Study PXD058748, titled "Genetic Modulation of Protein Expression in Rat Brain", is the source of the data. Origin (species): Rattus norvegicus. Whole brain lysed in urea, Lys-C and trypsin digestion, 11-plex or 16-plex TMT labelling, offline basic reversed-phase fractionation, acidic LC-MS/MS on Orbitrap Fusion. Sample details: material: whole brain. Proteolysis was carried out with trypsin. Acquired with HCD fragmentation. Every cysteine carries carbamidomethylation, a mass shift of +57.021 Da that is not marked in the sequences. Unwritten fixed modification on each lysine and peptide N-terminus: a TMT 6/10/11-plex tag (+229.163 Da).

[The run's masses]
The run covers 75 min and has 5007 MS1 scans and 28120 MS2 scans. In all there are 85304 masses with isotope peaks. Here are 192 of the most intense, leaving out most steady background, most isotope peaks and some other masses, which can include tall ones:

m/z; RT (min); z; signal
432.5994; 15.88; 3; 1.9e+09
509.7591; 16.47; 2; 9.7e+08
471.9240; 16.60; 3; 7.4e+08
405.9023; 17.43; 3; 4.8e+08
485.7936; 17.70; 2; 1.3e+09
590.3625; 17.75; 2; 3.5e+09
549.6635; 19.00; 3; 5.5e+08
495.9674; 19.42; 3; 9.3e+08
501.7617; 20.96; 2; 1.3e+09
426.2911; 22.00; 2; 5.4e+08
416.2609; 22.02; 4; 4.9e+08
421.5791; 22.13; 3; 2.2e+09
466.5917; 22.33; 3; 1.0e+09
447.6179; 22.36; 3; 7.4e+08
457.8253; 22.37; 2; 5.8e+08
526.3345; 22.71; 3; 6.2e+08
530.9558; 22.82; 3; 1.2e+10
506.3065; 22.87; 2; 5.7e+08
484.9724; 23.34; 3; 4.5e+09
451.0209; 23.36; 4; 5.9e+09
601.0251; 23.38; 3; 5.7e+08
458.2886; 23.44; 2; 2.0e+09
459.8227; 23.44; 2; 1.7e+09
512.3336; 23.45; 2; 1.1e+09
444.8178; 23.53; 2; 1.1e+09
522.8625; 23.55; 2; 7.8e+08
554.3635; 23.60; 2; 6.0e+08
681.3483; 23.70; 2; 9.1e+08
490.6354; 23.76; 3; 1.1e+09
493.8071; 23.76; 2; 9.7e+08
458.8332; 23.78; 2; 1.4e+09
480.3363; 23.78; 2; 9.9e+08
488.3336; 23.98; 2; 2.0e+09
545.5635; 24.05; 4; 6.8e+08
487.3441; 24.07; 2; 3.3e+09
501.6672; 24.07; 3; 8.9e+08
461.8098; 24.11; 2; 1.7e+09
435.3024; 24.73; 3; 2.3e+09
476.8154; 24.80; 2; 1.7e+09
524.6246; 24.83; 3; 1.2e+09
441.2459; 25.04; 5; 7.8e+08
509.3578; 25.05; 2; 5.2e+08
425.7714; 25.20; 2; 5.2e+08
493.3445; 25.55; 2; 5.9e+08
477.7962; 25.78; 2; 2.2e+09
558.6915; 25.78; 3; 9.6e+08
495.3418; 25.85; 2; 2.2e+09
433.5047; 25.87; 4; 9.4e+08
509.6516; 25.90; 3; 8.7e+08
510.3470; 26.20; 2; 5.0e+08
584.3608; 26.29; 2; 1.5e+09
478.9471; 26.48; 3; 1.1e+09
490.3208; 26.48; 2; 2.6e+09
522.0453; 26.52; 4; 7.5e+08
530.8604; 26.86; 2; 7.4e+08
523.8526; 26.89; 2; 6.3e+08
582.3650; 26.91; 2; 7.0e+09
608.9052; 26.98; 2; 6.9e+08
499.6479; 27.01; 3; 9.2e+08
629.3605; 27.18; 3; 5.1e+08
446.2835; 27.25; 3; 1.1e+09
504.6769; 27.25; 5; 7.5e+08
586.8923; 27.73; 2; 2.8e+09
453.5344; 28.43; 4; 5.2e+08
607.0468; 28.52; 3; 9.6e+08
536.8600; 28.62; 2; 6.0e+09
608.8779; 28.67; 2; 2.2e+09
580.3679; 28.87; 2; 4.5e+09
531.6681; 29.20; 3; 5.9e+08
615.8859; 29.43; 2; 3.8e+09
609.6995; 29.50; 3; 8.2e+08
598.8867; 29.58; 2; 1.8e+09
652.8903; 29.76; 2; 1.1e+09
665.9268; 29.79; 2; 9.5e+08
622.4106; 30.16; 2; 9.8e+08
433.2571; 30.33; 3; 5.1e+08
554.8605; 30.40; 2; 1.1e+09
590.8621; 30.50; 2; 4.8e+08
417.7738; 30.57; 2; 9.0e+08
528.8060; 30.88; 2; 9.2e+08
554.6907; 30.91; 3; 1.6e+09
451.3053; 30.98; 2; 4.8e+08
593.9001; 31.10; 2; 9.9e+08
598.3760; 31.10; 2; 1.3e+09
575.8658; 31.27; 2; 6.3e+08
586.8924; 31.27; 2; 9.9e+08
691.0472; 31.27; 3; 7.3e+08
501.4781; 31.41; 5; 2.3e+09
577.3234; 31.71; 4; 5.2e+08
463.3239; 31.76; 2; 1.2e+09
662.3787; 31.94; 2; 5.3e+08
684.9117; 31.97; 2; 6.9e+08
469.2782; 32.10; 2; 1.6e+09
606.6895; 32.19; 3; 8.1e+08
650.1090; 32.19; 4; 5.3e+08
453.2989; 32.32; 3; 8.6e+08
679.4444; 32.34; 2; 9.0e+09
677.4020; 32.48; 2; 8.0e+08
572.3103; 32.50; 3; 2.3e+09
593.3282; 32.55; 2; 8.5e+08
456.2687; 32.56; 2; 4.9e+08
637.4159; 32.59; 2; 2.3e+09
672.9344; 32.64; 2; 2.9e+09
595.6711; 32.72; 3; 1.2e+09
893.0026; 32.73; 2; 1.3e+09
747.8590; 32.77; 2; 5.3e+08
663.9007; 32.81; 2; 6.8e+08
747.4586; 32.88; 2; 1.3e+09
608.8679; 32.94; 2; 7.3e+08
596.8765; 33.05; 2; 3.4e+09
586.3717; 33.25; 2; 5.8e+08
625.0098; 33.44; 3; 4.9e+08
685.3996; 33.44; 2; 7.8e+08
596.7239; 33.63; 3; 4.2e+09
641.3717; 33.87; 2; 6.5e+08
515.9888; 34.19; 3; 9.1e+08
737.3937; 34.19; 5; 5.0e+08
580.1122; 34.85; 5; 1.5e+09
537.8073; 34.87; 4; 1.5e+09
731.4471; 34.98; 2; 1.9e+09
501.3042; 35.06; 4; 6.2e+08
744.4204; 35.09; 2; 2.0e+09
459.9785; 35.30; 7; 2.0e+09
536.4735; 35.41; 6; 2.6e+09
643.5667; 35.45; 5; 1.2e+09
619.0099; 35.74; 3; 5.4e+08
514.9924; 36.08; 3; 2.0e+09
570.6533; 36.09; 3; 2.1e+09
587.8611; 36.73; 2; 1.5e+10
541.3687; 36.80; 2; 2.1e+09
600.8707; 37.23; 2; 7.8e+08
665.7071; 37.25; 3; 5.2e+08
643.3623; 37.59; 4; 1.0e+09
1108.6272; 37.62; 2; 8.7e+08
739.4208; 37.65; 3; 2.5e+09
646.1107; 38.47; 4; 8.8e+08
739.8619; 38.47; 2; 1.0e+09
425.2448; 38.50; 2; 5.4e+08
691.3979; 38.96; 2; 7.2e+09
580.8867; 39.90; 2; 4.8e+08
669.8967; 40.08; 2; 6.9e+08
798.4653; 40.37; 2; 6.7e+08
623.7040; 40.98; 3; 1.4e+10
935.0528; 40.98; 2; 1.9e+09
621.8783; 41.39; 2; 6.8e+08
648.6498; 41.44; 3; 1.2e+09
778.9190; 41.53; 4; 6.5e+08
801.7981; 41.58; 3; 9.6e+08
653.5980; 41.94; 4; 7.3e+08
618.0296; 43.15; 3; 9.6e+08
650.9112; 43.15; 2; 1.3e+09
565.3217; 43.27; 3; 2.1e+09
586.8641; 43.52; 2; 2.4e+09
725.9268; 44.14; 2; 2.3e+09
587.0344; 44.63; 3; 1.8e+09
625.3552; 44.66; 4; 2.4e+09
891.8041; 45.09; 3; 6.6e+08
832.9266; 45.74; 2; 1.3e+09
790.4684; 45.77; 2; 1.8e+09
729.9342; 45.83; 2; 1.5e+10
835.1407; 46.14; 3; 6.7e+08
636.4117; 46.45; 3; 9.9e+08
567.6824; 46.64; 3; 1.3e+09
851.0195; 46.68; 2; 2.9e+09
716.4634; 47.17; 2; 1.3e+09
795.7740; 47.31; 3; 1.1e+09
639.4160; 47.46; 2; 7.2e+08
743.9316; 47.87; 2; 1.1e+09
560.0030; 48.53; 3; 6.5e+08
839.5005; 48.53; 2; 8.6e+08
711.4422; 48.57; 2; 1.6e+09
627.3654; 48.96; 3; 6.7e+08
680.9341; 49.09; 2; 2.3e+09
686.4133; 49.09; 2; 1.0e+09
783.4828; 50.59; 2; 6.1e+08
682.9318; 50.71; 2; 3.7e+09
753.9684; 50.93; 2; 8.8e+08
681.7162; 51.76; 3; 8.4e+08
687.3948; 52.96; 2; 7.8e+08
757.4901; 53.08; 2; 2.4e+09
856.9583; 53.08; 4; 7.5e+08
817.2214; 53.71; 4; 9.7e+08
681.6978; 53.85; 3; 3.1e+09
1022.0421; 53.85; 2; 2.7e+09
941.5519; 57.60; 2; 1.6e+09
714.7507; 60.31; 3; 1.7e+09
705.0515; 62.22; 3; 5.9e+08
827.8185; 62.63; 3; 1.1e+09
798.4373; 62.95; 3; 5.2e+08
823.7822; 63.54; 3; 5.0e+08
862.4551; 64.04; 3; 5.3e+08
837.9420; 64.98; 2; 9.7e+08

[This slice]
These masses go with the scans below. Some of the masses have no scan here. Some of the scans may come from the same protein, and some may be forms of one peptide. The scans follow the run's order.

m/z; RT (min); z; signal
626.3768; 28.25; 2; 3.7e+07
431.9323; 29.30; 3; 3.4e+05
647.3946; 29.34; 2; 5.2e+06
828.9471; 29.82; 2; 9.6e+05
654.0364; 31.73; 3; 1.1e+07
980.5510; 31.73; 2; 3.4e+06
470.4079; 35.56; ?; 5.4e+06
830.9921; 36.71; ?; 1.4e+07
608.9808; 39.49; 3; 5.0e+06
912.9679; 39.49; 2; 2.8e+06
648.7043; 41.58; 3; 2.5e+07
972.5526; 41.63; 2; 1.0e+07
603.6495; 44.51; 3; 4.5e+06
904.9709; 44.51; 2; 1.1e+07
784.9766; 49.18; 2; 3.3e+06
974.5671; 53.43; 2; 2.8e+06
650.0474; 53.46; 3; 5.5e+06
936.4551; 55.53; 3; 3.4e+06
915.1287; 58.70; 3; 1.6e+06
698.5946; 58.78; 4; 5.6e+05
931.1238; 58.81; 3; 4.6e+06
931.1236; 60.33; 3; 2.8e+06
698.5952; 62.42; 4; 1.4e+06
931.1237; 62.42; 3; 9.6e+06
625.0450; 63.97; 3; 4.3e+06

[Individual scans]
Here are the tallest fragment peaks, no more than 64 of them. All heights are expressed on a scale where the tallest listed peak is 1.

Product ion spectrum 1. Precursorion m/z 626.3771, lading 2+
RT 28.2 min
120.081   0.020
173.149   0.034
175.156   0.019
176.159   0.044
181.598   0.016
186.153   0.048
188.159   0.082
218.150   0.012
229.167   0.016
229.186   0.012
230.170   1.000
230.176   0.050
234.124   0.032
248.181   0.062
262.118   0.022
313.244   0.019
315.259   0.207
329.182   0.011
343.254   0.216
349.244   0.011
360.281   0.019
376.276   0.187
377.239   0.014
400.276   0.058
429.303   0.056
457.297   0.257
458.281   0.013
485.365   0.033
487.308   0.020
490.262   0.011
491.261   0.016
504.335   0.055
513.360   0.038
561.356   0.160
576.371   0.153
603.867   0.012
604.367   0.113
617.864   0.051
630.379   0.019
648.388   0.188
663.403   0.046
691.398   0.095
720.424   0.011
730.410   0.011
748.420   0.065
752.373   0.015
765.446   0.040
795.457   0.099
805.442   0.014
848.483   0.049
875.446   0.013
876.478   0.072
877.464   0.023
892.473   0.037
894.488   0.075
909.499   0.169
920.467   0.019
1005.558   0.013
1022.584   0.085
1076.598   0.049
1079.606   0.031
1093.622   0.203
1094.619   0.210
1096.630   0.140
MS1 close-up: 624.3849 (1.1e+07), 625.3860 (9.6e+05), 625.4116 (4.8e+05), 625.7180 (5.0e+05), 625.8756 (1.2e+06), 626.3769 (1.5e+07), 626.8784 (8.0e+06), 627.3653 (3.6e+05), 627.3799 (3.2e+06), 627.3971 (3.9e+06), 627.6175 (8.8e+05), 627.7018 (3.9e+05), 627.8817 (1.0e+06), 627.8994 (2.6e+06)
Call: LNFSGQK
Assignment confidence: 99%
Also possible: n/a
From: WD repeat domain, phosphoinositide interacting 1 (Wipi1, A0A8L2Q1U4)
Peak assignments: 376.276 y1; 504.335 y2; 561.356 y3; 648.388 y4; 795.457 y5; 909.499 y6; 343.254 b1; 457.297 b2; 604.367 b3; 691.398 b4; 748.420 b5; 876.478 b6; 487.308 y2-NH3; 630.379 y4-H2O; 892.473 y6-NH3; 730.410 b5-H2O; 315.259 a1; 429.303 a2; 576.371 a3; 663.403 a4; 720.424 a5; 848.483 a6; 617.864 prec-NH3++; 234.124 int(NF-CO); 262.118 int(NF); 120.081 immonium F; 230.170 intact tag

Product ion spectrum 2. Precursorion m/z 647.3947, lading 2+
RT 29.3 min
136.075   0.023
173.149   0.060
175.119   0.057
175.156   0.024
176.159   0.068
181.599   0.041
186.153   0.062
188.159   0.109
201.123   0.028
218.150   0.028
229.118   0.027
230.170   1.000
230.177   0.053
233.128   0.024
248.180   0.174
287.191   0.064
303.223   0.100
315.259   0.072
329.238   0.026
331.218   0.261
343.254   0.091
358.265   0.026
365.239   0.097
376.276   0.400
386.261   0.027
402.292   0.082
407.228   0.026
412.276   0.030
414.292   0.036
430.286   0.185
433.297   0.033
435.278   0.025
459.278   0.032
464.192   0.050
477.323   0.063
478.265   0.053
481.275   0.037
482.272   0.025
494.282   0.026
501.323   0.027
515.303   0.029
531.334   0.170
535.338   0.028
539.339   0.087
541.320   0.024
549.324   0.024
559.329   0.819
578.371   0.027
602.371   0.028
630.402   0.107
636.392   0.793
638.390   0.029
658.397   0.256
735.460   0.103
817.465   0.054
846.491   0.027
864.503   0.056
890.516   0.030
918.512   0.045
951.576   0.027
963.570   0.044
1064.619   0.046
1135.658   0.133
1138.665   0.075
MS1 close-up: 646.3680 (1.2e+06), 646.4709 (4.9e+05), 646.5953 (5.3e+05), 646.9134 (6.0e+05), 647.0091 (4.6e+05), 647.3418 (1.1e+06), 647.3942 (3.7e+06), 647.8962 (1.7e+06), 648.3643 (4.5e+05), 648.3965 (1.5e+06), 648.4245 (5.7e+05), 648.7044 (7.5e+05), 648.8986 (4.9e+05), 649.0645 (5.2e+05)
Call: TVEVPYK
Assignment confidence: 99%
Also possible: n/a
From: GMP reductase 1 (Gmpr, Q9Z244)
Peak assignments: 376.276 y1; 539.339 y2; 636.392 y3; 735.460 y4; 864.503 y5; 963.570 y6; 331.218 b1; 430.286 b2; 559.329 b3; 658.397 b4; 918.512 b6; 358.265 y1-H2O; 846.491 y5-H2O; 412.276 b2-H2O; 541.320 b3-H2O; 303.223 a1; 402.292 a2; 531.334 a3; 630.402 a4; 890.516 a6; 638.390 prec-H2O++; 201.123 int(VE-CO); 229.118 int(VE); 136.075 immonium Y; 230.170 intact tag

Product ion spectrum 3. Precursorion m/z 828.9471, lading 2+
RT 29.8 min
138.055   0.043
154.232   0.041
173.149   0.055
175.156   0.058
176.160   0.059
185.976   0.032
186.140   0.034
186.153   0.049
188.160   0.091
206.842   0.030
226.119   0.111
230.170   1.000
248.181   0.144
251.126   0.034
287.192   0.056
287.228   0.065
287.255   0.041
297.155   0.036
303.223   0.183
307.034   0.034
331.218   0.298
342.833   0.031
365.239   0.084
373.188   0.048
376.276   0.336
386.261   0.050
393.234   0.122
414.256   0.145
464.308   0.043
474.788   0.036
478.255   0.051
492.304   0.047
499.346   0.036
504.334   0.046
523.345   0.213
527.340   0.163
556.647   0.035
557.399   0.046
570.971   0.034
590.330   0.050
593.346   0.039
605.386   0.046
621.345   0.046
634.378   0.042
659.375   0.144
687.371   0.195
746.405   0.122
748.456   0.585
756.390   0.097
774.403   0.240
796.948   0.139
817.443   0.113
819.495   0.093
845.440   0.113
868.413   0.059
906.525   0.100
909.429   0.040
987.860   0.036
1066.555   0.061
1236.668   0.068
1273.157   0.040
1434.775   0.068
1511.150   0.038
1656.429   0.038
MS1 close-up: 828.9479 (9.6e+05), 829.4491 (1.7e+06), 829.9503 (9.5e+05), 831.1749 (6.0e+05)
Call: TM(ox)LCSAPQFK
Assignment confidence: 99%
Also possible: n/a
From: CWF19-like protein 1 (Cwf19l1, A6JHE9)
Peak assignments: 376.276 y1; 523.345 y2; 748.456 y4; 819.495 y5; 906.525 y6; 1066.555 y7; 590.330 y8++; 331.218 b1; 478.255 b2; 634.378 y3-NH3; 414.256 b2-CH4SO; 527.340 b3-CH4SO; 687.371 b4-CH4SO; 774.403 b5-CH4SO; 845.440 b6-CH4SO; 303.223 a1; 796.948 prec-CH4SO++; 297.155 int(APQ); 373.188 int(PQF); 230.170 intact tag

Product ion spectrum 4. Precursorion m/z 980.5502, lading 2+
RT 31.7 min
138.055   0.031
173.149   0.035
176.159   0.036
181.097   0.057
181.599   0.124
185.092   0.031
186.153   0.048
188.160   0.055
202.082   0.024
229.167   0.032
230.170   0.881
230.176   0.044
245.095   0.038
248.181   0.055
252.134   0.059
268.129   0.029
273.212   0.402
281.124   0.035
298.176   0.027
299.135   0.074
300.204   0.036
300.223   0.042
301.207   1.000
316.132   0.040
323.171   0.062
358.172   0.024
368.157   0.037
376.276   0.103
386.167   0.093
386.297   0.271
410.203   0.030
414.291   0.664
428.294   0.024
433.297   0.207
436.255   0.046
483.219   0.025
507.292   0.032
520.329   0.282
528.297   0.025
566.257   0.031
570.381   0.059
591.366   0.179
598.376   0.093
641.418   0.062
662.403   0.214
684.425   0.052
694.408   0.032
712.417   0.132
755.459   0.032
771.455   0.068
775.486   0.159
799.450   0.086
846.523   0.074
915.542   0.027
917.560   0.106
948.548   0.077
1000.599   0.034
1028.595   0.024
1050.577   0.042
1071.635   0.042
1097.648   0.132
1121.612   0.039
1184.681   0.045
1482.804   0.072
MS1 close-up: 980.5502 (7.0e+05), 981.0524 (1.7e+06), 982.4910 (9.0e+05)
Call: ALPSNSPM(ox)AALAASGK
Assignment confidence: 99%
Also possible: n/a
From: Vesicle-associated membrane protein-associated protein B (Vapb, Q9Z269)
Peak assignments: 376.276 y1; 433.297 y2; 520.329 y3; 591.366 y4; 662.403 y5; 775.486 y6; 846.523 y7; 917.560 y8; 301.207 b1; 414.291 b2; 598.376 b4; 712.417 b5; 799.450 b6; 1000.599 y9-CH4SO; 1097.648 y10-CH4SO; 1184.681 y11-CH4SO; 1482.804 y14-CH4SO; 694.408 b5-H2O; 1050.577 b9-CH4SO; 1121.612 b10-CH4SO; 273.212 a1; 386.297 a2; 570.381 a4; 684.425 a5; 771.455 a6; 948.548 prec-CH4SO++; 185.092 int(PS); 202.082 int(SN); 245.095 int(PM(ox)); 281.124 int(PSN-H2O); 298.176 int(LPS); 299.135 int(PSN); 316.132 int(PM(ox)A); 386.167 int(PSNS); 483.219 int(PSNSP); 230.170 intact tag

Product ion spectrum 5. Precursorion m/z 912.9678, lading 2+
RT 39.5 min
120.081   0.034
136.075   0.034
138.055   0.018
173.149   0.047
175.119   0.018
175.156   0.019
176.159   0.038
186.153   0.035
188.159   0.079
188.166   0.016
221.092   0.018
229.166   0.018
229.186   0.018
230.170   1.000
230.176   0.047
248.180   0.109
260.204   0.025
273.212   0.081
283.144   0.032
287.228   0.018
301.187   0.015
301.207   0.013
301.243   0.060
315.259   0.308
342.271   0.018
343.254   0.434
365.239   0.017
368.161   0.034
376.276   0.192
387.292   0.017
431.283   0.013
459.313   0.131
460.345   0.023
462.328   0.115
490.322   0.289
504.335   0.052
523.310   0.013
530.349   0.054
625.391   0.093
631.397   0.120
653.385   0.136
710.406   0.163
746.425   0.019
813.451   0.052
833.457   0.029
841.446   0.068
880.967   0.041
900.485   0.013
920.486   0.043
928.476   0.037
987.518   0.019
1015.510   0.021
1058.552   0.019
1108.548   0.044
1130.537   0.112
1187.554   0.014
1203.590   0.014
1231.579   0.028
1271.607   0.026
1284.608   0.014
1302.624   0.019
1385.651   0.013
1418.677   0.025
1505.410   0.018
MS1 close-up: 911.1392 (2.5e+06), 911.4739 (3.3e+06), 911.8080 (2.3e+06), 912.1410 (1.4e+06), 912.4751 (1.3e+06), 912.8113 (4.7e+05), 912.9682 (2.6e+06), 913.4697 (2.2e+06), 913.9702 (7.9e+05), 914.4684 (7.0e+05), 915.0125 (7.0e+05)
Call: LFYGMSSDTAM(ox)K
Assignment confidence: 99%
Also possible: n/a
From: GMP reductase 1 (Gmpr, Q9Z244)
Peak assignments: 376.276 y1; 523.310 y2; 343.254 b1; 490.322 b2; 653.385 b3; 710.406 b4; 841.446 b5; 928.476 b6; 1015.510 b7; 1130.537 b8; 1231.579 b9; 1302.624 b10; 459.313 y2-CH4SO; 530.349 y3-CH4SO; 631.397 y4-CH4SO; 746.425 y5-CH4SO; 833.457 y6-CH4SO; 920.486 y7-CH4SO; 1108.548 y9-CH4SO; 1271.607 y10-CH4SO; 1418.677 y11-CH4SO; 1284.608 b10-H2O; 1385.651 b11-CH4SO; 315.259 a1; 462.328 a2; 625.391 a3; 813.451 a5; 900.485 a6; 987.518 a7; 1203.590 a9; 880.967 prec-CH4SO++; 221.092 int(YG); 368.161 int(FYG); 120.081 immonium F; 136.075 immonium Y; 230.170 intact tag

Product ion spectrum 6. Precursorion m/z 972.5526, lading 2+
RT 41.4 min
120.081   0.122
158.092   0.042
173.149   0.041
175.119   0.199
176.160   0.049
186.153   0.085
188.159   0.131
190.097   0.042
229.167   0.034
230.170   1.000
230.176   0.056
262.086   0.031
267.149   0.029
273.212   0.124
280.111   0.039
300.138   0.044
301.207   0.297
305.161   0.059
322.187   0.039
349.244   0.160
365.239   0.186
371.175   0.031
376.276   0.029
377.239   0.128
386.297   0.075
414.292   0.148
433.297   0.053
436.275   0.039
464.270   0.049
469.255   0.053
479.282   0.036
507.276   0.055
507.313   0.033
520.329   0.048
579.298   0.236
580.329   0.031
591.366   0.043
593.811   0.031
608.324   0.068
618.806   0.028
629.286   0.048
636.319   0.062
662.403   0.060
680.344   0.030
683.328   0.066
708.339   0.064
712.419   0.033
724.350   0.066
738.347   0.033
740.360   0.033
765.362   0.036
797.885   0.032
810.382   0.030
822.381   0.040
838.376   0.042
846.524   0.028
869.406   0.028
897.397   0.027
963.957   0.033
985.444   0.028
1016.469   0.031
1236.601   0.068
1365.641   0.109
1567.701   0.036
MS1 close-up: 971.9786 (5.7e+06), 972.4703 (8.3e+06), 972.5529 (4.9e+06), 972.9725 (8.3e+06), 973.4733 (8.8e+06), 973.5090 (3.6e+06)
Compared with scan 4, this peptide measures about 16.00 Da lighter. The peaks in common include that scan's b2, b5, y1, y2, y3, y4, y5 and y7.
Call: ALPSNSPMAALAASGK
Assignment confidence: 99%
Also possible: n/a
From: Vesicle-associated membrane protein-associated protein B (Vapb, Q9Z269)
Peak assignments: 376.276 y1; 433.297 y2; 520.329 y3; 591.366 y4; 662.403 y5; 846.524 y7; 301.207 b1; 414.292 b2; 712.419 b5; 273.212 a1; 386.297 a2; 230.170 intact tag

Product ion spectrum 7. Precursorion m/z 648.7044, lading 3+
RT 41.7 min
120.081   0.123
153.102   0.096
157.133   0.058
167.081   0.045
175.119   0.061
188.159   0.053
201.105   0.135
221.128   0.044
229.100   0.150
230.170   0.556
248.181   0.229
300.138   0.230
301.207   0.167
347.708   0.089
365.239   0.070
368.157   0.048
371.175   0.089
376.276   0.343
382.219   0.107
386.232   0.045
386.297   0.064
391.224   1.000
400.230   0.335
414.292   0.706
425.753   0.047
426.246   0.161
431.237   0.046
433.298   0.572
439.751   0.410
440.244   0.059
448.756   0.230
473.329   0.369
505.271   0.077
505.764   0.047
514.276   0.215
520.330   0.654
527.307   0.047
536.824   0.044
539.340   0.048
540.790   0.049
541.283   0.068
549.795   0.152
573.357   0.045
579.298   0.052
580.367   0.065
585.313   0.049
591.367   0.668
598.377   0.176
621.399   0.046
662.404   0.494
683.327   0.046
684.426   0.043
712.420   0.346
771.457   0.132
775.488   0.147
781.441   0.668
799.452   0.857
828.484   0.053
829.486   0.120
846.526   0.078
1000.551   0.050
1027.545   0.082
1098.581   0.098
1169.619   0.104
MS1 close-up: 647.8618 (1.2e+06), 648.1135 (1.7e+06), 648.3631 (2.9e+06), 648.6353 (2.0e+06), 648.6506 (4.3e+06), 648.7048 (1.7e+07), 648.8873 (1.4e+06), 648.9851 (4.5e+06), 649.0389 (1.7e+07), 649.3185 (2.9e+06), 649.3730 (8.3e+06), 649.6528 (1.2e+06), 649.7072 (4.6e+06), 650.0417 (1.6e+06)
The same neutral mass as scan 6, at another charge and at about the same time. Shared peaks include scan 6's b2, b5, y1, y2, y3, y4, y5 and y7.
Call: ALPSNSPMAALAASGK
Assignment confidence: 99%
Also possible: n/a
From: Vesicle-associated membrane protein-associated protein B (Vapb, Q9Z269)
Peak assignments: 376.276 y1; 433.298 y2; 520.330 y3; 591.367 y4; 662.404 y5; 775.488 y6; 846.526 y7; 301.207 b1; 414.292 b2; 598.377 b4; 712.420 b5; 799.452 b6; 1027.545 b8; 1098.581 b9; 1169.619 b10; 573.357 y4-H2O; 580.367 b4-H2O; 781.441 b6-H2O; 386.297 a2; 684.426 a5; 771.457 a6; 201.105 int(PM-CO); 229.100 int(PM); 300.138 int(PMA); 371.175 int(PMAA); 230.170 intact tag

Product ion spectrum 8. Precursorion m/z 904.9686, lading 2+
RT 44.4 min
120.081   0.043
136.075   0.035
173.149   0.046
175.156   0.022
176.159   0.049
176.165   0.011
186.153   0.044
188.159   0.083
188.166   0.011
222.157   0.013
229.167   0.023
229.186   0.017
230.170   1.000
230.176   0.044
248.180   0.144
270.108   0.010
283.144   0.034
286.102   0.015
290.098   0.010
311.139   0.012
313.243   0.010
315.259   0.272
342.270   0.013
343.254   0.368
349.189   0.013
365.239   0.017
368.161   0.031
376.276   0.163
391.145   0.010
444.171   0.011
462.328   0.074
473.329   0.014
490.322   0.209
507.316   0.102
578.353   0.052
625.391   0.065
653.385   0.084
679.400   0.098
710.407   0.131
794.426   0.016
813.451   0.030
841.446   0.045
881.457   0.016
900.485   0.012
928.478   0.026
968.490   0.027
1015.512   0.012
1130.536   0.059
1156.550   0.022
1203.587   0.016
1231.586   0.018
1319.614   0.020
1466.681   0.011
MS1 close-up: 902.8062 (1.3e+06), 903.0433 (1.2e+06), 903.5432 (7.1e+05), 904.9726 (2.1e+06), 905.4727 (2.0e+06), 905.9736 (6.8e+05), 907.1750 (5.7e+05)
Relative to scan 5, the neutral mass is about 16.00 Da lighter. Recurring here: that scan's b3, b4, b5, b6, b7, b8, b9 and y1. Shifted by that mass: that scan's y2 to 507.316.
Call: LFYGMSSDTAMK
Assignment confidence: 99%
Also possible: n/a
From: GMP reductase 1 (Gmpr, Q9Z244)
Peak assignments: 376.276 y1; 507.316 y2; 578.353 y3; 679.400 y4; 794.426 y5; 881.457 y6; 968.490 y7; 1156.550 y9; 1319.614 y10; 1466.681 y11; 343.254 b1; 490.322 b2; 653.385 b3; 710.407 b4; 841.446 b5; 928.478 b6; 1015.512 b7; 1130.536 b8; 1231.586 b9; 315.259 a1; 462.328 a2; 625.391 a3; 813.451 a5; 900.485 a6; 1203.587 a9; 283.144 int(FY-CO); 290.098 int(SSD); 311.139 int(FY); 368.161 int(FYG); 391.145 int(SSDT); 120.081 immonium F; 136.075 immonium Y; 230.170 intact tag

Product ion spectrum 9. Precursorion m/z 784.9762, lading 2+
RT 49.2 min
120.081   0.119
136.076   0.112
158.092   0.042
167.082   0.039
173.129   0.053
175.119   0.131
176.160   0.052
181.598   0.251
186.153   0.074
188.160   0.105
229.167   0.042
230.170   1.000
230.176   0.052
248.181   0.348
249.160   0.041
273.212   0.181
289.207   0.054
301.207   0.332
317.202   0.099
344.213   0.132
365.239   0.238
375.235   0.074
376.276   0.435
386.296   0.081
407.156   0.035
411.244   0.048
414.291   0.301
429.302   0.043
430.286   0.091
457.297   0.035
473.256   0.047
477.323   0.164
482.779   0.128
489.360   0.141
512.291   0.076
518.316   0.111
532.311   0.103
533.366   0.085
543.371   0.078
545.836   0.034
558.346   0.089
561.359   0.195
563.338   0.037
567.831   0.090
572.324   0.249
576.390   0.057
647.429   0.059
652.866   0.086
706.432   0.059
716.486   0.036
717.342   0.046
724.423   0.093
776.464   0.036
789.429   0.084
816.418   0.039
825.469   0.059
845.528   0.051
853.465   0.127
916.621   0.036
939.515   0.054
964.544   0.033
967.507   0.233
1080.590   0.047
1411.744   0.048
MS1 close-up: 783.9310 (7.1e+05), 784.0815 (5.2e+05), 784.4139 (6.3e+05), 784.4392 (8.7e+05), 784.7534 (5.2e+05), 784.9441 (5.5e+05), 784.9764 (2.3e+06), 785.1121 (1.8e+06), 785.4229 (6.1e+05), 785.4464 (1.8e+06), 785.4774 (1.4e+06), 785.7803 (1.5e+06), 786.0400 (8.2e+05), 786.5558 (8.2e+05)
Call: ALFYENIIK
Assignment confidence: 99%
Also possible: n/a
From: Dedicator of cytokinesis 5 (Dock5, A0A8I5ZK89)
Peak assignments: 376.276 y1; 489.360 y2; 716.486 y4; 845.528 y5; 301.207 b1; 414.291 b2; 561.359 b3; 724.423 b4; 853.465 b5; 967.507 b6; 1080.590 b7; 273.212 a1; 386.296 a2; 533.366 a3; 825.469 a5; 939.515 a6; 776.464 prec-NH3++; 407.156 int(YEN); 120.081 immonium F; 136.076 immonium Y; 230.170 intact tag

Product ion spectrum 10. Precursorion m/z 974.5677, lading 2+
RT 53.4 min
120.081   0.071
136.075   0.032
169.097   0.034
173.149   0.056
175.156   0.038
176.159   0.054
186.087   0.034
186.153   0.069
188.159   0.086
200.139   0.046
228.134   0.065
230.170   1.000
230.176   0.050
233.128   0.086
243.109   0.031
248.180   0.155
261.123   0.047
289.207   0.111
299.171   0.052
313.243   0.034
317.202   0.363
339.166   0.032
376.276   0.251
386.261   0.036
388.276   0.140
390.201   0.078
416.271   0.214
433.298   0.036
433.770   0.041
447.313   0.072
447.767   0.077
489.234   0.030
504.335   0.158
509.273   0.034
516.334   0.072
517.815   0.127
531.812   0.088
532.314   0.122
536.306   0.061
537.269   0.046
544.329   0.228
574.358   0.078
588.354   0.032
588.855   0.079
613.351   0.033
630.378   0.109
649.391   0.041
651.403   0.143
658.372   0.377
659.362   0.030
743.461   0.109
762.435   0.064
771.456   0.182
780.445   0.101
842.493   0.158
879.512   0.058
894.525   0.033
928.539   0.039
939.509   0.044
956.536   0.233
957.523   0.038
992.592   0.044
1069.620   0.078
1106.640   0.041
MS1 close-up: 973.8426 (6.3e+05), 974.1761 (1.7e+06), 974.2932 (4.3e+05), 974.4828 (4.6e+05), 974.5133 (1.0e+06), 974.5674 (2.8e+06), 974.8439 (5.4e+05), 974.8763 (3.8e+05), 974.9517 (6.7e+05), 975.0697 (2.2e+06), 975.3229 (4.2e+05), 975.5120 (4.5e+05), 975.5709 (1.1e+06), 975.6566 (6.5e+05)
Call: SVQNLANLVEFGAK
Assignment confidence: 99%
Also possible: n/a
From: Ras GTPase-activating protein 1 (Rasa1, P50904)
Peak assignments: 376.276 y1; 447.313 y2; 504.335 y3; 651.403 y4; 780.445 y5; 879.512 y6; 992.592 y7; 1106.640 y8; 317.202 b1; 416.271 b2; 544.329 b3; 658.372 b4; 771.456 b5; 842.493 b6; 956.536 b7; 1069.620 b8; 762.435 y5-H2O; 939.509 b7-NH3; 289.207 a1; 388.276 a2; 516.334 a3; 630.378 a4; 743.461 a5; 928.539 a7; 186.087 int(AN); 200.139 int(VQ-CO); 228.134 int(VQ); 243.109 int(QN); 299.171 int(NLA); 120.081 immonium F; 230.170 intact tag

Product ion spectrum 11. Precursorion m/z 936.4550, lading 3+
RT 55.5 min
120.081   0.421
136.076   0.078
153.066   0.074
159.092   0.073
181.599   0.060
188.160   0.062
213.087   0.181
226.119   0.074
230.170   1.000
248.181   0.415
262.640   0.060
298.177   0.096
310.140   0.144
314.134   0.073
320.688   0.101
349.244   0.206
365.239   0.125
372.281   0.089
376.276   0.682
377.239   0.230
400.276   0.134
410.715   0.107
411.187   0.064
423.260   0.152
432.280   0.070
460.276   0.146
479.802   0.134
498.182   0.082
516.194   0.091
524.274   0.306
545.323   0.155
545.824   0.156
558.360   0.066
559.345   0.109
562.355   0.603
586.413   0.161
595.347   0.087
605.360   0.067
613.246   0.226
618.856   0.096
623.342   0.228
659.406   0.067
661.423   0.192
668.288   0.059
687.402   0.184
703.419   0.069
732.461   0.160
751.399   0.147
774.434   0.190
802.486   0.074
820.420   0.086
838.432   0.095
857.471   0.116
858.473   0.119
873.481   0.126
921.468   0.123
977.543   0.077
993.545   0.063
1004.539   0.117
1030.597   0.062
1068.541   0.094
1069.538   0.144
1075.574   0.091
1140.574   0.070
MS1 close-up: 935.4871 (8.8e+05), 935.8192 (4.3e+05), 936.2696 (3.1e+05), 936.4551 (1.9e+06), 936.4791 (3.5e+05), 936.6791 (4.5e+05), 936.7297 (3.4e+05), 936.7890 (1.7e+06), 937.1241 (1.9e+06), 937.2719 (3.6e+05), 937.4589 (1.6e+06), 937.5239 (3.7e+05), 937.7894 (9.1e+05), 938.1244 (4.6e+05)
Call: FM(ox)VQSM(ox)FAPPDTSDMEAVWK
Assignment confidence: 60%
Also possible: FM(ox)VQSMFAPPDTSDM(ox)EAVWK, probability 30%
From: Vesicle-associated membrane protein-associated protein B (Vapb, Q9Z269)
Peak assignments (best match): 376.276 y1; 562.355 y2; 661.423 y3; 732.461 y4; 377.239 b1; 524.274 b2; 623.342 b3; 751.399 b4; 838.432 b5; 545.323 y2-NH3; 460.276 b2-CH4SO; 559.345 b3-CH4SO; 687.402 b4-CH4SO; 774.434 b5-CH4SO; 820.420 b5-H2O; 921.468 b6-CH4SO; 1068.541 b7-CH4SO; 349.244 a1; 595.347 a3; 310.140 int(PPD); 314.134 int(PDT); 411.187 int(PPDT); 516.194 int(PDTSD); 613.246 int(PPDTSD); 120.081 immonium F; 159.092 immonium W; 230.170 intact tag

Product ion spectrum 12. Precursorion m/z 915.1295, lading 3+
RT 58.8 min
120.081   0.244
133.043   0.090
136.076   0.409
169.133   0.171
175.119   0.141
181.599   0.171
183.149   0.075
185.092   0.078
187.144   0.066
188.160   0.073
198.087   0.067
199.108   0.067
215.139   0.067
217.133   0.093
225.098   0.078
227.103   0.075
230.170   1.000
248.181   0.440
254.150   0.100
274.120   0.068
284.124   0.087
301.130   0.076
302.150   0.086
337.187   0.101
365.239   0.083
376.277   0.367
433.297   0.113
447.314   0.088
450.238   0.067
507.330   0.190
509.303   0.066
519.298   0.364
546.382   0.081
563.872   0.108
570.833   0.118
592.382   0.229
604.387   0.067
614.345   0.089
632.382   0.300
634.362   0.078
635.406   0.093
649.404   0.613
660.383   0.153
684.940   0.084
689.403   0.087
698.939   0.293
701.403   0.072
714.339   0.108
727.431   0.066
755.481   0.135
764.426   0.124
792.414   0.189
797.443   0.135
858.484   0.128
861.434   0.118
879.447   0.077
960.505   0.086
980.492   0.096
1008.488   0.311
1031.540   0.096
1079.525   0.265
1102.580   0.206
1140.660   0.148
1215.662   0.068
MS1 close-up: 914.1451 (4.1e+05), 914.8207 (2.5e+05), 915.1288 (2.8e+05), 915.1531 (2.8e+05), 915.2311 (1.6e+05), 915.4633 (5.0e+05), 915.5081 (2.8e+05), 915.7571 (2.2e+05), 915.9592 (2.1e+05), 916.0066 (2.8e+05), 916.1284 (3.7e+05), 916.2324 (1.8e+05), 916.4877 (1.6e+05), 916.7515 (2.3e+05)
Call: TSTLCSEAYNATLAAYHSWIVR
Assignment confidence: 99%
Also possible: n/a
From: Ceramide-1-phosphate transfer protein (Cptp, Q5XIS2)
Peak assignments: 175.119 y1; 660.383 y5; 797.443 y6; 960.505 y7; 1031.540 y8; 1102.580 y9; 1215.662 y10; 519.298 b3; 632.382 b4; 792.414 b5; 879.447 b6; 1008.488 b7; 1079.525 b8; 861.434 b6-H2O; 604.387 a4; 980.492 a7; 133.043 immonium C(cam); 136.076 immonium Y; 230.170 intact tag

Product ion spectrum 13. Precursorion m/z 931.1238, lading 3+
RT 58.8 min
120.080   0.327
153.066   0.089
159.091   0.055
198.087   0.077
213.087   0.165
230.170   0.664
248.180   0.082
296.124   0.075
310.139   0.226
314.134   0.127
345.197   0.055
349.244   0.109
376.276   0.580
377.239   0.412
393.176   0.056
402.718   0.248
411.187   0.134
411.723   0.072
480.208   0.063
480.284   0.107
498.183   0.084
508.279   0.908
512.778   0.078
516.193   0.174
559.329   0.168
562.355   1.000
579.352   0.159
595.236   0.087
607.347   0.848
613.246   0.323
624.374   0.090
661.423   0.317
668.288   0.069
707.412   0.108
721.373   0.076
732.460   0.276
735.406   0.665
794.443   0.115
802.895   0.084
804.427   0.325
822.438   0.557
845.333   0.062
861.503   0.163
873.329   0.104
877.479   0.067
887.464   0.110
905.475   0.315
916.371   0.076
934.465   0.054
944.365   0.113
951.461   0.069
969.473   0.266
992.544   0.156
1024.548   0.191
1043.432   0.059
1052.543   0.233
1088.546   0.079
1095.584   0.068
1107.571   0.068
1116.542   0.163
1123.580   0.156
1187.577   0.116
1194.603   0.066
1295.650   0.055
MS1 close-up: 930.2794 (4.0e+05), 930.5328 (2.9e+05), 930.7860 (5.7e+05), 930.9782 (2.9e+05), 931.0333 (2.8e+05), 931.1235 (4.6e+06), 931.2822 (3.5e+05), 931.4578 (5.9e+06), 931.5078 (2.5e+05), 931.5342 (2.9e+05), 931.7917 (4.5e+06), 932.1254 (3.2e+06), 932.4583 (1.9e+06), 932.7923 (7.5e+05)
Call: FMVQSM(ox)FAPPDTSDMEAVWK
Assignment confidence: 99%
Also possible: n/a
From: Vesicle-associated membrane protein-associated protein B (Vapb, Q9Z269)
Peak assignments: 376.276 y1; 562.355 y2; 661.423 y3; 732.460 y4; 861.503 y5; 992.544 y6; 1107.571 y7; 1194.603 y8; 1295.650 y9; 802.895 y12++; 377.239 b1; 508.279 b2; 607.347 b3; 735.406 b4; 822.438 b5; 969.473 b6; 1116.542 b7; 1187.577 b8; 804.427 b5-H2O; 905.475 b6-CH4SO; 951.461 b6-H2O; 1052.543 b7-CH4SO; 1123.580 b8-CH4SO; 349.244 a1; 480.284 a2; 579.352 a3; 707.412 a4; 794.443 a5; 1088.546 a7; 213.087 int(PD); 296.124 int(PDT-H2O); 310.139 int(PPD); 314.134 int(PDT); 411.187 int(PPDT); 516.193 int(PDTSD); 613.246 int(PPDTSD); 120.080 immonium F; 159.091 immonium W; 230.170 intact tag

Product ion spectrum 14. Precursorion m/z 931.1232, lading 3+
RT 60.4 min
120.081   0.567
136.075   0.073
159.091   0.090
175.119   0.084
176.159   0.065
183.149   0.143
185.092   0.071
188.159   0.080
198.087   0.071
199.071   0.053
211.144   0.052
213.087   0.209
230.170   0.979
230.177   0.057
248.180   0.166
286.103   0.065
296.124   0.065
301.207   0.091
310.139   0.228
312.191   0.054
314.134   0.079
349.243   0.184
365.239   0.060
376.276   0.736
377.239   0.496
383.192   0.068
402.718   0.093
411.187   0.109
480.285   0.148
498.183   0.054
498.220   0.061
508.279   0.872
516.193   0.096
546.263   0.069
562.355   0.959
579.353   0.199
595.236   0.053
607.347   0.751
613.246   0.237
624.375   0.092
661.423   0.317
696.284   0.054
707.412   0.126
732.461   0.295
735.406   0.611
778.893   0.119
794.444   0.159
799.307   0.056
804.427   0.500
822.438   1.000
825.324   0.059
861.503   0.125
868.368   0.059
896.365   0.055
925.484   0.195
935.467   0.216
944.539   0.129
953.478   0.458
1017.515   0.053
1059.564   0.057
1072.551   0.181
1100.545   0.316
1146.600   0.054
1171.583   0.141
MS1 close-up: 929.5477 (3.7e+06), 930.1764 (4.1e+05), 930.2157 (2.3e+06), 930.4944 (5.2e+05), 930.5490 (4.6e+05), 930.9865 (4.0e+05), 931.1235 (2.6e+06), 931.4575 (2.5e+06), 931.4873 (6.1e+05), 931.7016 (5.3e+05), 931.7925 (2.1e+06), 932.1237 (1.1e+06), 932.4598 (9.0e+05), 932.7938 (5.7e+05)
Same precursor as scan 13, but 2 min later. A modification may sit on another residue here, which would move the fragments between the two sites. The peaks in common include scan 13's b3, b4, b5, y1, y2, y3, y4 and y5.
Call: FMVQSMFAPPDTSDM(ox)EAVWK
Assignment confidence: 99%
Also possible: n/a
From: Vesicle-associated membrane protein-associated protein B (Vapb, Q9Z269)
Peak assignments: 376.276 y1; 562.355 y2; 661.423 y3; 732.461 y4; 861.503 y5; 377.239 b1; 508.279 b2; 607.347 b3; 735.406 b4; 822.438 b5; 953.478 b6; 1100.545 b7; 1171.583 b8; 944.539 y6-CH4SO; 1059.564 y7-CH4SO; 1146.600 y8-CH4SO; 804.427 b5-H2O; 935.467 b6-H2O; 349.243 a1; 480.285 a2; 579.353 a3; 707.412 a4; 794.444 a5; 925.484 a6; 1072.551 a7; 185.092 int(PD-CO); 213.087 int(PD); 296.124 int(PDT-H2O); 310.139 int(PPD); 314.134 int(PDT); 411.187 int(PPDT); 498.220 int(PPDTS); 516.193 int(PDTSD); 613.246 int(PPDTSD); 120.081 immonium F; 159.091 immonium W; 230.170 intact tag

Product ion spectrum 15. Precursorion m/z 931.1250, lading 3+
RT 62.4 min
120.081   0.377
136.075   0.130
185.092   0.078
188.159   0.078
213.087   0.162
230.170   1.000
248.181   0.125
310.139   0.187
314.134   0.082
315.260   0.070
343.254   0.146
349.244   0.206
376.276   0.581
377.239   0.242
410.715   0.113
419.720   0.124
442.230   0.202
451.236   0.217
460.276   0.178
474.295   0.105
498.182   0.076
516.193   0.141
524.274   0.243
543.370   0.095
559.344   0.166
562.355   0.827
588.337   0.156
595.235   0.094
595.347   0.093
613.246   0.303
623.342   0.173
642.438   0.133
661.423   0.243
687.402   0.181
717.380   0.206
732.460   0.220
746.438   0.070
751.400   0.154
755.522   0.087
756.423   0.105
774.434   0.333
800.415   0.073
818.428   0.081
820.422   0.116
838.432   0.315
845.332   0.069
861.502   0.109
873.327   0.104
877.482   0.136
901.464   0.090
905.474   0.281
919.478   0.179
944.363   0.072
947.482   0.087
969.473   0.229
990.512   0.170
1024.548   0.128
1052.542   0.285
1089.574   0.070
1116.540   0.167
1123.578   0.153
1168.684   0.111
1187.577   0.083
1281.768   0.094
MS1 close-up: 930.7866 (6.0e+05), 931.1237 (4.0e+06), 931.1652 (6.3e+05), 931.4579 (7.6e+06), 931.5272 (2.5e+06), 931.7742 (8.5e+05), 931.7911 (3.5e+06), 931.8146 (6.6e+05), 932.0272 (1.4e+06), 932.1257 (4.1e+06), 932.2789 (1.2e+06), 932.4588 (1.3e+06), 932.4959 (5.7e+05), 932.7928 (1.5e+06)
Same precursor as scan 13, but 4 min later. A modification may sit on another residue here, which would move the fragments between the two sites. The peaks in common include that scan's b6, b7, b8, y1, y2, y3, y4 and y5.
Call: FM(ox)VQSMFAPPDTSDMEAVWK
Assignment confidence: 99%
Also possible: n/a
From: Vesicle-associated membrane protein-associated protein B (Vapb, Q9Z269)
Peak assignments: 376.276 y1; 562.355 y2; 661.423 y3; 732.460 y4; 861.502 y5; 377.239 b1; 524.274 b2; 623.342 b3; 751.400 b4; 838.432 b5; 969.473 b6; 1116.540 b7; 1187.577 b8; 460.276 b2-CH4SO; 559.344 b3-CH4SO; 687.402 b4-CH4SO; 774.434 b5-CH4SO; 820.422 b5-H2O; 905.474 b6-CH4SO; 1052.542 b7-CH4SO; 1123.578 b8-CH4SO; 349.244 a1; 595.347 a3; 310.139 int(PPD); 314.134 int(PDT); 516.193 int(PDTSD); 613.246 int(PPDTSD); 120.081 immonium F; 230.170 intact tag

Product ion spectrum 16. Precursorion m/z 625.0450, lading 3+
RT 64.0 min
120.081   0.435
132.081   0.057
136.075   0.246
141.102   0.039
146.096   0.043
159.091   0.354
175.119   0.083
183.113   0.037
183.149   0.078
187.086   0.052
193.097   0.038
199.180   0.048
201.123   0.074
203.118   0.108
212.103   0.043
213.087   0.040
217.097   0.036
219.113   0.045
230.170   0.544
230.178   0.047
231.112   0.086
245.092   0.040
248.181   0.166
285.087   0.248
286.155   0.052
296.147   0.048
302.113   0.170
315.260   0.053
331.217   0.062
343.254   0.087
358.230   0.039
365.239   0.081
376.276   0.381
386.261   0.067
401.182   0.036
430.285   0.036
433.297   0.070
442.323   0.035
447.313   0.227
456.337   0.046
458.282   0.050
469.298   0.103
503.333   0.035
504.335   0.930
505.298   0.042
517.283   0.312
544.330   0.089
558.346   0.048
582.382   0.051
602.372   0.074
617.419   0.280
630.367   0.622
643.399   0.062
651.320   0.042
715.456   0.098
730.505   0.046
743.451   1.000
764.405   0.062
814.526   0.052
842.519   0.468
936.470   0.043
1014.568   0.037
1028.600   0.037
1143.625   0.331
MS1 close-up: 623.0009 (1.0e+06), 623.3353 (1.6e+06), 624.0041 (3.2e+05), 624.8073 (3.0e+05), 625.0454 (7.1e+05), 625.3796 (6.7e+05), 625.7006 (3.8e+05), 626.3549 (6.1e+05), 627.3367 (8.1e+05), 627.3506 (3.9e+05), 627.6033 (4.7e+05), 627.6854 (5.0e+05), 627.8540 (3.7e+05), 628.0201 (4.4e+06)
Call: TGELLVWDLLGAK
Assignment confidence: 99%
Also possible: n/a
From: Neutral sphingomyelinase activation associated factor (Nsmaf, A0ABK0KZI8)
Peak assignments: 376.276 y1; 447.313 y2; 504.335 y3; 617.419 y4; 730.505 y5; 331.217 b1; 517.283 b3; 630.367 b4; 743.451 b5; 842.519 b6; 1028.600 b7; 1143.625 b8; 430.285 y2-NH3; 602.372 a4; 715.456 a5; 814.526 a6; 286.155 int(VW); 302.113 int(WD); 401.182 int(VWD); 159.091 immonium W; 230.170 intact tag

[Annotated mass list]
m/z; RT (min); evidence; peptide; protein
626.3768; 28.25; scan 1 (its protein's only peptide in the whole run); LNFSGQK; Wipi1 (rests on one peptide)
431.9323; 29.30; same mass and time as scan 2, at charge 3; TVEVPYK; Gmpr
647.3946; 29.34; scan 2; TVEVPYK; Gmpr
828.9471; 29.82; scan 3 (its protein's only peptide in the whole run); TM(ox)LCSAPQFK; Cwf19l1 (rests on one peptide)
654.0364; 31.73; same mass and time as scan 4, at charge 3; ALPSNSPM(ox)AALAASGK; Vapb
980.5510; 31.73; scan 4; ALPSNSPM(ox)AALAASGK; Vapb
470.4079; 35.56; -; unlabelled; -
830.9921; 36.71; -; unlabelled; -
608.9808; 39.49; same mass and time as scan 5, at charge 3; LFYGMSSDTAM(ox)K; Gmpr
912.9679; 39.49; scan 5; LFYGMSSDTAM(ox)K; Gmpr
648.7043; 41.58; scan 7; ALPSNSPMAALAASGK; Vapb
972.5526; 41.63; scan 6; ALPSNSPMAALAASGK; Vapb
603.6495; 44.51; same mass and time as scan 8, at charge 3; LFYGMSSDTAMK; Gmpr
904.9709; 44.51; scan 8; LFYGMSSDTAMK; Gmpr
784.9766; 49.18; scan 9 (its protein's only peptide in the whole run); ALFYENIIK; Dock5 (rests on one peptide)
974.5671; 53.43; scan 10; SVQNLANLVEFGAK; Rasa1
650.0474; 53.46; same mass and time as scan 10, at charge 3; SVQNLANLVEFGAK; Rasa1
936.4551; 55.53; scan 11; FM(ox)VQSM(ox)FAPPDTSDMEAVWK (site uncertain); Vapb
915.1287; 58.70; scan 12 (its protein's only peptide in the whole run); TSTLCSEAYNATLAAYHSWIVR; Cptp (rests on one peptide)
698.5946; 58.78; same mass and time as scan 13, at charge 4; FMVQSM(ox)FAPPDTSDMEAVWK; Vapb
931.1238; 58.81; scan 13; FMVQSM(ox)FAPPDTSDMEAVWK; Vapb
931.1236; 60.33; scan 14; FMVQSMFAPPDTSDM(ox)EAVWK; Vapb
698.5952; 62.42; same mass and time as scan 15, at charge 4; FM(ox)VQSMFAPPDTSDMEAVWK; Vapb
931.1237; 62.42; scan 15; FM(ox)VQSMFAPPDTSDMEAVWK; Vapb
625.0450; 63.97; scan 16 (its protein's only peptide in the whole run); TGELLVWDLLGAK; Nsmaf (rests on one peptide)

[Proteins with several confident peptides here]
- Scans 2, 5 and 8: 2 peptides of GMP reductase 1 (Gmpr, Q9Z244). These scans cover residues 265-276 and 292-298 of its 345 residues.
- Scans 4, 6, 7, 11, 13, 14 and 15: 2 peptides of Vesicle-associated membrane protein-associated protein B (Vapb, Q9Z269). These scans cover residues 88-107 and 201-216 of its 243 residues.